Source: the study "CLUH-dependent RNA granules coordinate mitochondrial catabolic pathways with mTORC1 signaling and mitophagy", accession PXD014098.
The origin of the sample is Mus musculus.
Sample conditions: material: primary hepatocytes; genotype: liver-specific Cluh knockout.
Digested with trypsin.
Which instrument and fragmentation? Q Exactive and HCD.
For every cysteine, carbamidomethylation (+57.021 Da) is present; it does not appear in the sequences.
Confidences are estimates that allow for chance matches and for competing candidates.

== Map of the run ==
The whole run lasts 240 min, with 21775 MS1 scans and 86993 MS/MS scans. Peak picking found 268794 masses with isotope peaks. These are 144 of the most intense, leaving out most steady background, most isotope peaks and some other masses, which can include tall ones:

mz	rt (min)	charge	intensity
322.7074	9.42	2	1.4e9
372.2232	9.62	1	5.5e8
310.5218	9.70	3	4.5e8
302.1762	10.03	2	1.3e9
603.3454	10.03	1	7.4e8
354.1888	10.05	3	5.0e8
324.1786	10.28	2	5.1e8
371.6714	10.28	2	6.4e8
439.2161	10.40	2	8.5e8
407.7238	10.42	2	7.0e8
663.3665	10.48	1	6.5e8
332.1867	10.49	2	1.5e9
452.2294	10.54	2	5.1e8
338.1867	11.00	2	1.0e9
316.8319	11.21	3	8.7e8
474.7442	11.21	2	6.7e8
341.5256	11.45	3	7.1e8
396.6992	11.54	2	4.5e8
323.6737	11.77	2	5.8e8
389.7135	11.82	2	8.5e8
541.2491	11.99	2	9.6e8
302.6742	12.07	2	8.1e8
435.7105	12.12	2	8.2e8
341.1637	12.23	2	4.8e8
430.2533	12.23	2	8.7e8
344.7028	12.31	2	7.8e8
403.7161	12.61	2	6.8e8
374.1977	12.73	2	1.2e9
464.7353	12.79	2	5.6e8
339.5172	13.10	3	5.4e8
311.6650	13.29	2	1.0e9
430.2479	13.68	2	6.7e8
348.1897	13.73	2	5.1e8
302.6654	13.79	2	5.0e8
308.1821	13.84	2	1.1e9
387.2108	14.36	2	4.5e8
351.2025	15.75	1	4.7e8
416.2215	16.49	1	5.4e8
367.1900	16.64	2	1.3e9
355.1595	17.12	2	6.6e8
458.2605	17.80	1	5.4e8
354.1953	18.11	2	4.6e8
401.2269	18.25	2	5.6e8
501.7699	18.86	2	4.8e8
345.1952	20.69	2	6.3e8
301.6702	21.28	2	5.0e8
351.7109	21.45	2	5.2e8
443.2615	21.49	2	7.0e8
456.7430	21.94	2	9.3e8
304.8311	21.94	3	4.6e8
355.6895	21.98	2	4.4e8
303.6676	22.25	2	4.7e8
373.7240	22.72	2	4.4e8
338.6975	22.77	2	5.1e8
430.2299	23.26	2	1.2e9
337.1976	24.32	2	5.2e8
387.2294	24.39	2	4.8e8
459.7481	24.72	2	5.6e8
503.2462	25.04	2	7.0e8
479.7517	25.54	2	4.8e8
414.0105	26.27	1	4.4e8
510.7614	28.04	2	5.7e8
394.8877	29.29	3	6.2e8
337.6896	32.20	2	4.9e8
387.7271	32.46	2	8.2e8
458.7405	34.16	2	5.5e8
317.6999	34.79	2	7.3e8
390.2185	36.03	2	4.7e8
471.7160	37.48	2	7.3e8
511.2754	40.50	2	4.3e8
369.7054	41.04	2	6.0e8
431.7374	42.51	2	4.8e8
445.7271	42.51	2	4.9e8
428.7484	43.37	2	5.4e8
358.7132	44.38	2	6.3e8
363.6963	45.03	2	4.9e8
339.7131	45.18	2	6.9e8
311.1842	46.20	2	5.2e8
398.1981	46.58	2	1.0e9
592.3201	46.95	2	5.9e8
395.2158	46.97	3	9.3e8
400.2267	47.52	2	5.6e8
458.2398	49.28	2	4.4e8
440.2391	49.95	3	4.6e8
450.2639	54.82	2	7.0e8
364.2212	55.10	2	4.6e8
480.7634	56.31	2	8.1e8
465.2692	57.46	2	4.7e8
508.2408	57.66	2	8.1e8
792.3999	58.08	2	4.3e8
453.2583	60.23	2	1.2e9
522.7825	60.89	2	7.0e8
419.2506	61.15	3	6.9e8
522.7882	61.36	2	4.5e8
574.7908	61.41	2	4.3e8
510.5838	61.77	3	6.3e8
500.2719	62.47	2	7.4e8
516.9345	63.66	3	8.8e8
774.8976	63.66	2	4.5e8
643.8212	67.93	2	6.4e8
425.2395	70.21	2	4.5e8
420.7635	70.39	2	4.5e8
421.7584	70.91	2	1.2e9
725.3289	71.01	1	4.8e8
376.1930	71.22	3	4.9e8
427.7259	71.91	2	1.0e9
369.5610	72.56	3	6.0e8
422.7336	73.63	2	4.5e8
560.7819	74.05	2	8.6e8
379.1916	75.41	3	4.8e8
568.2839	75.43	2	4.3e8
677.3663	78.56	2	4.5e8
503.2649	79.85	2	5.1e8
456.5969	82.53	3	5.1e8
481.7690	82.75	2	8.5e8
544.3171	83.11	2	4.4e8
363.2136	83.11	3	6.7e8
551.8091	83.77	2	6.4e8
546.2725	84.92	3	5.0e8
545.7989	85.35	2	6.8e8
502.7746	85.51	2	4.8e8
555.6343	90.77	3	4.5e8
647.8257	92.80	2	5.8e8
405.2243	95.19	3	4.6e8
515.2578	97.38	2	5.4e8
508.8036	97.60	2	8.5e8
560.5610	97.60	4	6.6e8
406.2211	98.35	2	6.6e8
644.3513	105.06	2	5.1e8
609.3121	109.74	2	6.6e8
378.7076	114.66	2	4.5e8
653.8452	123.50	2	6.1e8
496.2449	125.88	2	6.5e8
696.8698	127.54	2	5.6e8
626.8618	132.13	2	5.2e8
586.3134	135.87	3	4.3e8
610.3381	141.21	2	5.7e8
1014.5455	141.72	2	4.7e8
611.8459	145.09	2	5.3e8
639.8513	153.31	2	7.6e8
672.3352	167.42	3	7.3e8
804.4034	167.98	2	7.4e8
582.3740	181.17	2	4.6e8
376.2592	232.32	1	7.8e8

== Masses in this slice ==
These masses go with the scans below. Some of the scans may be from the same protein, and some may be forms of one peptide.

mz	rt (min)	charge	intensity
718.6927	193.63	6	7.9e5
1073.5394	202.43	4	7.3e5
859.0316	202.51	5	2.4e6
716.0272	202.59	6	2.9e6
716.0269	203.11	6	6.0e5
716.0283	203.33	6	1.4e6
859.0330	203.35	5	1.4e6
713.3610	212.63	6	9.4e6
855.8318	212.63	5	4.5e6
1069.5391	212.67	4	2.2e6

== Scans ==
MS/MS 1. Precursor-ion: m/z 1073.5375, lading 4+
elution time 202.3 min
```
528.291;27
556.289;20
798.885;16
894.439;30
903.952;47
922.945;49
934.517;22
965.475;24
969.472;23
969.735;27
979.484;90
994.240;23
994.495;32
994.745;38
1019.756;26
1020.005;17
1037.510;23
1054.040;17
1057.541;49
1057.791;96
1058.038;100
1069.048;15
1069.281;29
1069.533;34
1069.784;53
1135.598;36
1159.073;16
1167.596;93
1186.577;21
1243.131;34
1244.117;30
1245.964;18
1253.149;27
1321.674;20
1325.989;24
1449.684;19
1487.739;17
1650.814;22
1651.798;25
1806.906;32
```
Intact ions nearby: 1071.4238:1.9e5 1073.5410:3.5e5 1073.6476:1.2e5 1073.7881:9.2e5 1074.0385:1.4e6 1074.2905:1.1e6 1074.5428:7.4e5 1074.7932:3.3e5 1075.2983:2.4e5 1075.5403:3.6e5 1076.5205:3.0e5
Best hit: AFVTHGGANGVYEAIYHGIPM(+15.99)IGIPLFGEQHDNIAHMVAK (good)
Fragment matches: [(528.291, "internal PM(+15.99)IGI"), (556.289, "b5"), (798.885, "y14²⁺"), (894.439, "b17²⁺"), (903.952, "y16²⁺"), (922.945, "b18²⁺"), (979.484, "b19²⁺"), (994.495, "b11-NH3"), (1057.541, "parent-CH4SO⁴⁺"), (1057.791, "parent-CH4SO⁴⁺+i"), (1058.038, "parent-CH4SO⁴⁺+2i"), (1069.048, "parent-H2O⁴⁺"), (1069.281, "parent-NH3⁴⁺"), (1069.533, "parent-NH3⁴⁺+i"), (1069.784, "parent-NH3⁴⁺+2i"), (1135.598, "y21-CH4SO²⁺"), (1159.073, "y21-NH3²⁺"), (1167.596, "y21²⁺"), (1186.577, "b23²⁺"), (1243.131, "b24²⁺"), (1244.117, "y23-NH3²⁺"), (1245.964, "y35³⁺"), (1449.684, "y13"), (1487.739, "b15"), (1650.814, "b16"), (1806.906, "y16")]

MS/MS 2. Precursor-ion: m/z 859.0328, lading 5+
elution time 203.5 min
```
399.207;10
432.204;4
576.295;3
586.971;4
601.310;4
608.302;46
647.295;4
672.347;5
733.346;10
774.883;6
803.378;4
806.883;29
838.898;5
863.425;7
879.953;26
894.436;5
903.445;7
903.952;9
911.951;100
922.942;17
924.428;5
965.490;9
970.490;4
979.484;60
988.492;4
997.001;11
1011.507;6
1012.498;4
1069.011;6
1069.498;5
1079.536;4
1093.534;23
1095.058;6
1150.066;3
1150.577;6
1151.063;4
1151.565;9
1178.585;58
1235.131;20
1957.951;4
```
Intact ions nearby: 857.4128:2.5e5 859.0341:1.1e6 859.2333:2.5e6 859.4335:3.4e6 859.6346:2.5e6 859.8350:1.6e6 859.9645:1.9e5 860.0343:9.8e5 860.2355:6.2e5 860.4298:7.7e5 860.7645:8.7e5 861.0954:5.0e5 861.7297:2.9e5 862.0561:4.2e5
The same neutral mass as scan 1, in a different charge state. A modification may sit on another residue here, which would move the fragments between the two sites. Recurring here: scan 1's b17²⁺, b18²⁺ and b19²⁺.
Best hit: AFVTHGGANGVYEAIYHGIPMIGIPLFGEQHDNIAHM(+15.99)VAK (good)
Fragment matches: [(399.207, "internal GIPM"), (576.295, "y10²⁺"), (601.310, "y5"), (608.302, "y16³⁺"), (672.347, "y6"), (733.346, "y13²⁺"), (774.883, "y14-CH4SO²⁺"), (806.883, "y14²⁺"), (863.425, "y15²⁺"), (879.953, "y16-CH4SO²⁺"), (894.436, "b17²⁺"), (903.445, "y16-NH3²⁺"), (903.952, "y16-NH3²⁺+i"), (911.951, "y16²⁺"), (922.942, "b18²⁺"), (970.490, "b19-H2O²⁺"), (979.484, "b19²⁺"), (988.492, "y18-NH3²⁺"), (997.001, "y18²⁺"), (1011.507, "b11"), (1093.534, "b21²⁺"), (1150.066, "b22²⁺"), (1150.577, "b22²⁺+i"), (1151.565, "y10"), (1178.585, "b23²⁺"), (1235.131, "b24²⁺"), (1957.951, "b19")]

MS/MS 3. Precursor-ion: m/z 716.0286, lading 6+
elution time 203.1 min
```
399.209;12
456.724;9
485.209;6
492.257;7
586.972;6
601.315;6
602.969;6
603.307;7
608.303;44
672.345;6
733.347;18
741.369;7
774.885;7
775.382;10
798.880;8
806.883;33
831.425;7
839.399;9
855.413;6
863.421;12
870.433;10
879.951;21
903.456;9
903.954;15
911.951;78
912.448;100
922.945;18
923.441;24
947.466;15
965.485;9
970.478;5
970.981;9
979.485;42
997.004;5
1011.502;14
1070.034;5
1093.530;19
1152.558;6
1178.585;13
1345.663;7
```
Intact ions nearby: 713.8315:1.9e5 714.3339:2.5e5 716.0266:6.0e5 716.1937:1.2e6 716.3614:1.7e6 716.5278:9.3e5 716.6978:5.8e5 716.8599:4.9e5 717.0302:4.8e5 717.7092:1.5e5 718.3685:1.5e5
Same neutral mass as scan 2, in a different charge state and at about the same time. Shared peaks include that scan's b23²⁺, y5, y13²⁺, y14²⁺, y15²⁺, y16²⁺, y16³⁺ and y18²⁺.
Best hit: AFVTHGGANGVYEAIYHGIPMIGIPLFGEQHDNIAHM(+15.99)VAK (good)
Fragment matches: [(399.209, "internal GIPM"), (456.724, "b10²⁺"), (601.315, "y5"), (608.303, "y16³⁺"), (733.347, "y13²⁺"), (741.369, "b8"), (774.885, "y14-CH4SO²⁺"), (775.382, "y14-CH4SO²⁺+i"), (806.883, "y14²⁺"), (831.425, "y15-CH4SO²⁺"), (855.413, "b9"), (863.421, "y15²⁺"), (879.951, "y16-CH4SO²⁺"), (911.951, "y16²⁺"), (912.448, "y16²⁺+i"), (922.945, "b18²⁺"), (923.441, "b18²⁺+i"), (970.478, "b19-H2O²⁺"), (970.981, "b19-H2O²⁺+i"), (979.485, "b19²⁺"), (997.004, "y18²⁺"), (1011.502, "b11"), (1093.530, "b21²⁺"), (1178.585, "b23²⁺")]

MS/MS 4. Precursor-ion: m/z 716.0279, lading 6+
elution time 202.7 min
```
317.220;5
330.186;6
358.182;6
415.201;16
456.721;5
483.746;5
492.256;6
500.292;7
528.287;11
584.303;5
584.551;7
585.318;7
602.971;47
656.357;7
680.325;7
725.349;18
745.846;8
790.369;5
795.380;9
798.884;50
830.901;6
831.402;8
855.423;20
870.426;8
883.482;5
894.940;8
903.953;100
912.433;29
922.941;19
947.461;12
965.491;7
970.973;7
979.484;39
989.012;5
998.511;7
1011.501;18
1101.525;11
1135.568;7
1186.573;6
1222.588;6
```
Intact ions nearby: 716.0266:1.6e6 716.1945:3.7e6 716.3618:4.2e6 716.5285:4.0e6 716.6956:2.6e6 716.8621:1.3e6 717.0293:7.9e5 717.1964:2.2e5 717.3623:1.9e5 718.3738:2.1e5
The same neutral mass as scan 1, in a different charge state and at about the same time. The peaks in common include scan 1's b18²⁺, b19²⁺, b23²⁺, y14²⁺ and y16²⁺.
Best hit: AFVTHGGANGVYEAIYHGIPM(+15.99)IGIPLFGEQHDNIAHMVAK (good)
Fragment matches: [(317.220, "y3"), (358.182, "internal IPM(+15.99)"), (415.201, "internal GIPM(+15.99)"), (456.721, "b10²⁺"), (528.287, "internal PM(+15.99)IGI"), (585.318, "y5"), (602.971, "y16³⁺"), (656.357, "y6"), (725.349, "y13²⁺"), (790.369, "y14-NH3²⁺"), (798.884, "y14²⁺"), (883.482, "y8"), (894.940, "y16-H2O²⁺"), (903.953, "y16²⁺"), (912.433, "b10"), (922.941, "b18²⁺"), (970.973, "b19-NH3²⁺"), (979.484, "b19²⁺"), (989.012, "y18²⁺"), (998.511, "y9"), (1011.501, "b11"), (1101.525, "b21²⁺"), (1135.568, "y10"), (1186.573, "b23²⁺")]

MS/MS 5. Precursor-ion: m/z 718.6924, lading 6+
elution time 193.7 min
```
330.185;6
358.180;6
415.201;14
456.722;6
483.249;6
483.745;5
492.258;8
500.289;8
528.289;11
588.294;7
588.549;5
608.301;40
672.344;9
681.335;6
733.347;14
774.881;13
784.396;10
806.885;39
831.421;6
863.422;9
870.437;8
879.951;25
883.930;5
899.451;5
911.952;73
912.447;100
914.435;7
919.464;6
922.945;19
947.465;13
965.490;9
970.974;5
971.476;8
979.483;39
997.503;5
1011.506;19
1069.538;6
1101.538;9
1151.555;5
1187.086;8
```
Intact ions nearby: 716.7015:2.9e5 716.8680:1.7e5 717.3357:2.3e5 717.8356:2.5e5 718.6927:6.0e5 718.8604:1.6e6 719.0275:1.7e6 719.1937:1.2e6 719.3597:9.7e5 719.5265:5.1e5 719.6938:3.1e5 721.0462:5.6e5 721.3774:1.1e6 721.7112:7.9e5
Compared with scan 3, the neutral mass is about 15.98 Da heavier. The peaks in common include scan 3's b11, b18²⁺, b19²⁺, y13²⁺, y14²⁺, y15²⁺, y16²⁺ and y16³⁺. Shifted by that mass, divided by the ion's charge: scan 3's b21²⁺ to 1101.538.
Best hit: AFVTHGGANGVYEAIYHGIPM(+15.99)IGIPLFGEQHDNIAHM(+15.99)VAK (good)
Fragment matches: [(358.180, "internal IPM(+15.99)"), (415.201, "internal GIPM(+15.99)"), (456.722, "b10²⁺"), (528.289, "internal PM(+15.99)IGI"), (608.301, "y16³⁺"), (672.344, "y6"), (733.347, "y13²⁺"), (774.881, "y14-CH4SO²⁺"), (806.885, "y14²⁺"), (831.421, "y15-CH4SO²⁺"), (863.422, "y15²⁺"), (879.951, "y16-CH4SO²⁺"), (911.952, "y16²⁺"), (912.447, "b10"), (914.435, "b18-NH3²⁺"), (922.945, "b18²⁺"), (970.974, "b19-NH3²⁺"), (971.476, "b19-NH3²⁺+i"), (979.483, "b19²⁺"), (1011.506, "b11"), (1101.538, "b21²⁺"), (1151.555, "y10")]

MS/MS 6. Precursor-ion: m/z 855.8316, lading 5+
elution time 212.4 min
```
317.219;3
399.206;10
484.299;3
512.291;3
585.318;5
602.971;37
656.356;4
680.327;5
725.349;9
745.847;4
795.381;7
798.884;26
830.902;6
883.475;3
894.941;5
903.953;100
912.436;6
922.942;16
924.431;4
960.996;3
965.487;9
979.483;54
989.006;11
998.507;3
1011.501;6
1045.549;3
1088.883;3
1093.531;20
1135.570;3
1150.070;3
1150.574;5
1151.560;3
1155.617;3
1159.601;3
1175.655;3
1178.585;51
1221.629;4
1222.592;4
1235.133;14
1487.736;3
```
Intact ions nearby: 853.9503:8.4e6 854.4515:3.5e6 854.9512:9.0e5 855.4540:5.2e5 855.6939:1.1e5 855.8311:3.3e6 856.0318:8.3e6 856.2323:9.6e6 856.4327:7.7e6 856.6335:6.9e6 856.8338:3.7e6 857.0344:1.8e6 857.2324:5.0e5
Compared with scan 1, the neutral mass is about 16.00 Da lighter. Recurring here: that scan's b15, b18²⁺, b19²⁺, y14²⁺ and y16²⁺. Moved by the same mass, divided by the ion's charge: scan 1's b23²⁺ to 1178.585, b24²⁺ to 1235.133, y21²⁺ to 1159.601.
Best hit: AFVTHGGANGVYEAIYHGIPMIGIPLFGEQHDNIAHMVAK (good)
Fragment matches: [(317.219, "y3"), (399.206, "internal GIPM"), (512.291, "internal PMIGI"), (585.318, "y5"), (602.971, "y16³⁺"), (656.356, "y6"), (725.349, "y13²⁺"), (798.884, "y14²⁺"), (883.475, "y8"), (894.941, "y16-H2O²⁺"), (903.953, "y16²⁺"), (912.436, "b10"), (922.942, "b18²⁺"), (979.483, "b19²⁺"), (989.006, "y18²⁺"), (998.507, "y9"), (1011.501, "b11"), (1045.549, "y19²⁺"), (1088.883, "y29³⁺"), (1093.531, "b21²⁺"), (1135.570, "y10"), (1150.070, "b22²⁺"), (1150.574, "b22²⁺+i"), (1159.601, "y21²⁺"), (1178.585, "b23²⁺"), (1235.133, "b24²⁺"), (1487.736, "b15")]

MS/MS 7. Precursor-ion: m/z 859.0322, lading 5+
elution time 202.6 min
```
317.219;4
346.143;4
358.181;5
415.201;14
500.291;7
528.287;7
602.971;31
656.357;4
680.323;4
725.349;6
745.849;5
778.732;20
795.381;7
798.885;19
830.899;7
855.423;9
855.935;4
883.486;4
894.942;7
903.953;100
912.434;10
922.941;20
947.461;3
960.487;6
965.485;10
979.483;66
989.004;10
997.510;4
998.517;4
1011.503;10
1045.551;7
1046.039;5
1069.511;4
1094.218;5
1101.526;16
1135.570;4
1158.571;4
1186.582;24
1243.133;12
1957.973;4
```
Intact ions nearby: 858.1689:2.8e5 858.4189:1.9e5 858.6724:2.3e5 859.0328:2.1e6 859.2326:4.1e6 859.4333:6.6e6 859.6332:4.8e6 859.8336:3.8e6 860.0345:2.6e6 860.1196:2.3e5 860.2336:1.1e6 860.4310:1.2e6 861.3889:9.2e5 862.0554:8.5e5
The same neutral mass as scan 4, at another charge and at about the same time. Recurring here: that scan's y8, y9, y10, y13²⁺, y14²⁺, y16²⁺, y16³⁺ and y18²⁺.
Best hit: AFVTHGGANGVYEAIYHGIPM(+15.99)IGIPLFGEQHDNIAHMVAK (good)
Fragment matches: [(317.219, "y3"), (358.181, "internal IPM(+15.99)"), (415.201, "internal GIPM(+15.99)"), (528.287, "internal PM(+15.99)IGI"), (602.971, "y16³⁺"), (656.357, "y6"), (725.349, "y13²⁺"), (778.732, "y21³⁺"), (798.885, "y14²⁺"), (883.486, "y8"), (894.942, "y16-H2O²⁺"), (903.953, "y16²⁺"), (912.434, "b10"), (922.941, "b18²⁺"), (960.487, "y17²⁺"), (979.483, "b19²⁺"), (989.004, "y18²⁺"), (998.517, "y9"), (1011.503, "b11"), (1045.551, "y19²⁺"), (1094.218, "y29³⁺"), (1101.526, "b21²⁺"), (1135.570, "y10"), (1186.582, "b23²⁺"), (1243.133, "b24²⁺"), (1957.973, "b19")]

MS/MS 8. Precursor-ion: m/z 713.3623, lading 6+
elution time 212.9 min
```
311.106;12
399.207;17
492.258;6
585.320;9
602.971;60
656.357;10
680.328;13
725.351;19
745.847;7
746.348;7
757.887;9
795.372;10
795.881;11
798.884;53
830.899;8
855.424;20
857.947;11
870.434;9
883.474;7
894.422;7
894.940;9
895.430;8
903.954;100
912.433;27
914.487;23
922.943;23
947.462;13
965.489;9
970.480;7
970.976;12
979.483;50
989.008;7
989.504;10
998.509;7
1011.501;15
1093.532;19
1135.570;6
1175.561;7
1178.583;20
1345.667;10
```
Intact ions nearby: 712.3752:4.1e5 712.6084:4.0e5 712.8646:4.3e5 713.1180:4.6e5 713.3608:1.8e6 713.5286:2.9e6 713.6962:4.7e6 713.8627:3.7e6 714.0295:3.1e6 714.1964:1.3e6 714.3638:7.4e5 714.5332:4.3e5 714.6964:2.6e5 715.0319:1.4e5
Same neutral mass as scan 6, in a different charge state. The peaks in common include scan 6's y6, y9, y10, y13²⁺, y14²⁺, y16²⁺, y16³⁺ and y18²⁺.
Best hit: AFVTHGGANGVYEAIYHGIPMIGIPLFGEQHDNIAHMVAK (good)
Fragment matches: [(399.207, "internal GIPM"), (585.320, "y5"), (602.971, "y16³⁺"), (656.357, "y6"), (725.351, "y13²⁺"), (798.884, "y14²⁺"), (894.422, "b17²⁺"), (894.940, "y16-H2O²⁺"), (903.954, "y16²⁺"), (912.433, "b10"), (922.943, "b18²⁺"), (970.480, "b19-H2O²⁺"), (970.976, "b19-NH3²⁺"), (979.483, "b19²⁺"), (989.008, "y18²⁺"), (989.504, "y18²⁺+i"), (998.509, "y9"), (1011.501, "b11"), (1093.532, "b21²⁺"), (1135.570, "y10"), (1178.583, "b23²⁺")]

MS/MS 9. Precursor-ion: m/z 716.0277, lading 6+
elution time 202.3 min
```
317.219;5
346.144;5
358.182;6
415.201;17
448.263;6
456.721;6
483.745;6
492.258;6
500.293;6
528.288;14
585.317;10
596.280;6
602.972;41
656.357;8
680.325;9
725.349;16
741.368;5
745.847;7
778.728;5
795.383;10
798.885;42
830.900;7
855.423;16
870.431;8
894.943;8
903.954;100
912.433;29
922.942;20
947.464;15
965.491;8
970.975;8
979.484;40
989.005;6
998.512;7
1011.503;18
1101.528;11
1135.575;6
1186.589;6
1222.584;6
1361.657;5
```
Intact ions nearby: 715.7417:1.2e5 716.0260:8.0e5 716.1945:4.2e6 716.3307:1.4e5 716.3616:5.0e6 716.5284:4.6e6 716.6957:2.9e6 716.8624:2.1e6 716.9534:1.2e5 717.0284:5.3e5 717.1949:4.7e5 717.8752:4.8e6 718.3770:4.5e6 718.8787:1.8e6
Same precursor as scan 4 and at about the same time. The peaks in common include scan 4's y6, y9, y10, y13²⁺, y14²⁺, y16²⁺, y16³⁺ and y18²⁺.
Best hit: AFVTHGGANGVYEAIYHGIPM(+15.99)IGIPLFGEQHDNIAHMVAK (good)
Fragment matches: [(317.219, "y3"), (358.182, "internal IPM(+15.99)"), (415.201, "internal GIPM(+15.99)"), (448.263, "y4"), (456.721, "b10²⁺"), (528.288, "internal PM(+15.99)IGI"), (585.317, "y5"), (602.972, "y16³⁺"), (656.357, "y6"), (725.349, "y13²⁺"), (741.368, "b8"), (778.728, "y21³⁺"), (798.885, "y14²⁺"), (894.943, "y16-H2O²⁺"), (903.954, "y16²⁺"), (912.433, "b10"), (922.942, "b18²⁺"), (970.975, "b19-NH3²⁺"), (979.484, "b19²⁺"), (989.005, "y18²⁺"), (998.512, "y9"), (1011.503, "b11"), (1101.528, "b21²⁺"), (1135.575, "y10"), (1186.589, "b23²⁺")]

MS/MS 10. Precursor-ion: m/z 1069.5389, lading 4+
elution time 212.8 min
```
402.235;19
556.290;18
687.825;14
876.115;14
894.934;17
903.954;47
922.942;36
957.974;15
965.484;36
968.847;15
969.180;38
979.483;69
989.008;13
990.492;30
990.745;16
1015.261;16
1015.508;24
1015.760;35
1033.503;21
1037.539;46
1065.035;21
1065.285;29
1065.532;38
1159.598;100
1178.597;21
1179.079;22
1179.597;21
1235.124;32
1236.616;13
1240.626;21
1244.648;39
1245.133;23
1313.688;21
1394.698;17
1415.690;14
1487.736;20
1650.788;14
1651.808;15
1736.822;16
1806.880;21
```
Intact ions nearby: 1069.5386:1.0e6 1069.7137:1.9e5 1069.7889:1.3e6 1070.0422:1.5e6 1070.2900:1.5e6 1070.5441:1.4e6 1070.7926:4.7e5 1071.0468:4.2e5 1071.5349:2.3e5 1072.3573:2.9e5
The same neutral mass as scan 8, at another charge and at about the same time. The peaks in common include scan 8's b18²⁺, b19²⁺, b23²⁺, y16²⁺ and y18²⁺.
Best hit: AFVTHGGANGVYEAIYHGIPMIGIPLFGEQHDNIAHMVAK (good)
Fragment matches: [(556.290, "b5"), (687.825, "b14²⁺"), (903.954, "y16²⁺"), (922.942, "b18²⁺"), (979.483, "b19²⁺"), (989.008, "y18²⁺"), (1065.035, "parent-H2O⁴⁺"), (1065.285, "parent-NH3⁴⁺"), (1065.532, "parent-NH3⁴⁺+i"), (1159.598, "y21²⁺"), (1178.597, "b23²⁺"), (1235.124, "b24²⁺"), (1240.626, "y35³⁺"), (1244.648, "y23²⁺"), (1394.698, "y25²⁺"), (1487.736, "b15"), (1650.788, "b16")]

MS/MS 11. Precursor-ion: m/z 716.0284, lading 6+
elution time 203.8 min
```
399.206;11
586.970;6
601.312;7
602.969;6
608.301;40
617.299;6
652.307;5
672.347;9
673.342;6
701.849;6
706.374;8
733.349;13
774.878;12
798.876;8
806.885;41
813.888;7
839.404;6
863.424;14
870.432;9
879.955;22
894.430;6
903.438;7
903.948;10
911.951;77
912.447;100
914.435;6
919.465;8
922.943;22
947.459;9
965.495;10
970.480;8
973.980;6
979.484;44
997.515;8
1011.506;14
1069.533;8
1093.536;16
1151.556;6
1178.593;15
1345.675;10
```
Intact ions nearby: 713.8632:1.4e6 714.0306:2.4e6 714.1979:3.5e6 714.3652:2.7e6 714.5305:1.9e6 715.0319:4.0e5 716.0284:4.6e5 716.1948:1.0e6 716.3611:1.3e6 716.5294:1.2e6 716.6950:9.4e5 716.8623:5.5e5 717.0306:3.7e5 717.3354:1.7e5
The same neutral mass as scan 2, at another charge and at about the same time. Recurring here: that scan's y5, y6, y10, y13²⁺, y14²⁺, y15²⁺, y16²⁺ and y16³⁺.
Best hit: AFVTHGGANGVYEAIYHGIPMIGIPLFGEQHDNIAHM(+15.99)VAK (good)
Fragment matches: [(399.206, "internal GIPM"), (601.312, "y5"), (608.301, "y16³⁺"), (652.307, "b13²⁺"), (672.347, "y6"), (733.349, "y13²⁺"), (774.878, "y14-CH4SO²⁺"), (806.885, "y14²⁺"), (863.424, "y15²⁺"), (879.955, "y16-CH4SO²⁺"), (894.430, "b17²⁺"), (903.438, "y16-NH3²⁺"), (911.951, "y16²⁺"), (912.447, "b10"), (914.435, "b18-NH3²⁺"), (922.943, "b18²⁺"), (970.480, "b19-H2O²⁺"), (979.484, "b19²⁺"), (1011.506, "b11"), (1093.536, "b21²⁺"), (1151.556, "y10"), (1178.593, "b23²⁺")]

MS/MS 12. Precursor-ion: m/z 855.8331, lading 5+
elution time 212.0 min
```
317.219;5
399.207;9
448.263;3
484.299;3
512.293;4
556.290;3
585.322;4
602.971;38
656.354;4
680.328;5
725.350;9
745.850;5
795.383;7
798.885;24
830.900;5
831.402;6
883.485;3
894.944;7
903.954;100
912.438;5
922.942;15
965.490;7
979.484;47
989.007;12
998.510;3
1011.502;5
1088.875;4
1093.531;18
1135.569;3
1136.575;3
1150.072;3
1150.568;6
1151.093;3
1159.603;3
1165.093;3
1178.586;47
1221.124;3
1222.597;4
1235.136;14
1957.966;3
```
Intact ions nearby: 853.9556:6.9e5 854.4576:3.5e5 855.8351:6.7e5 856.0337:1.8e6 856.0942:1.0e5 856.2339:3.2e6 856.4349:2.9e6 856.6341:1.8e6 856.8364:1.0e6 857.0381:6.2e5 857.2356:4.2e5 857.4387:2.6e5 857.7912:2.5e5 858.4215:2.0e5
The same neutral mass as scan 8, at another charge. The peaks in common include that scan's y6, y9, y10, y13²⁺, y14²⁺, y16²⁺, y16³⁺ and y18²⁺.
Best hit: AFVTHGGANGVYEAIYHGIPMIGIPLFGEQHDNIAHMVAK (good)
Fragment matches: [(317.219, "y3"), (399.207, "internal GIPM"), (448.263, "y4"), (512.293, "internal PMIGI"), (556.290, "b5"), (585.322, "y5"), (602.971, "y16³⁺"), (656.354, "y6"), (725.350, "y13²⁺"), (798.885, "y14²⁺"), (883.485, "y8"), (894.944, "y16-H2O²⁺"), (903.954, "y16²⁺"), (912.438, "b10"), (922.942, "b18²⁺"), (979.484, "b19²⁺"), (989.007, "y18²⁺"), (998.510, "y9"), (1011.502, "b11"), (1088.875, "y29³⁺"), (1093.531, "b21²⁺"), (1135.569, "y10"), (1136.575, "y10+i"), (1150.072, "b22²⁺"), (1150.568, "b22²⁺+i"), (1151.093, "y21-NH3²⁺"), (1159.603, "y21²⁺"), (1178.586, "b23²⁺"), (1235.136, "b24²⁺"), (1957.966, "b19")]

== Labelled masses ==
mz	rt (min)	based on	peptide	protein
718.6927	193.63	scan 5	AFVTHGGANGVYEAIYHGIPM(+15.99)IGIPLFGEQHDNIAHM(+15.99)VAK	Ugt2b17
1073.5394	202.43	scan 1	AFVTHGGANGVYEAIYHGIPM(+15.99)IGIPLFGEQHDNIAHMVAK	Ugt2b17
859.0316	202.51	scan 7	AFVTHGGANGVYEAIYHGIPM(+15.99)IGIPLFGEQHDNIAHMVAK	Ugt2b17
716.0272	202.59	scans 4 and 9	AFVTHGGANGVYEAIYHGIPM(+15.99)IGIPLFGEQHDNIAHMVAK	Ugt2b17
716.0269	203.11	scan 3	AFVTHGGANGVYEAIYHGIPMIGIPLFGEQHDNIAHM(+15.99)VAK	Ugt2b17
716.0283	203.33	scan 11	AFVTHGGANGVYEAIYHGIPMIGIPLFGEQHDNIAHM(+15.99)VAK	Ugt2b17
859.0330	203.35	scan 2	AFVTHGGANGVYEAIYHGIPMIGIPLFGEQHDNIAHM(+15.99)VAK	Ugt2b17
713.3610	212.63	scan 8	AFVTHGGANGVYEAIYHGIPMIGIPLFGEQHDNIAHMVAK	Ugt2b17
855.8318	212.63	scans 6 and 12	AFVTHGGANGVYEAIYHGIPMIGIPLFGEQHDNIAHMVAK	Ugt2b17
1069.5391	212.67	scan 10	AFVTHGGANGVYEAIYHGIPMIGIPLFGEQHDNIAHMVAK	Ugt2b17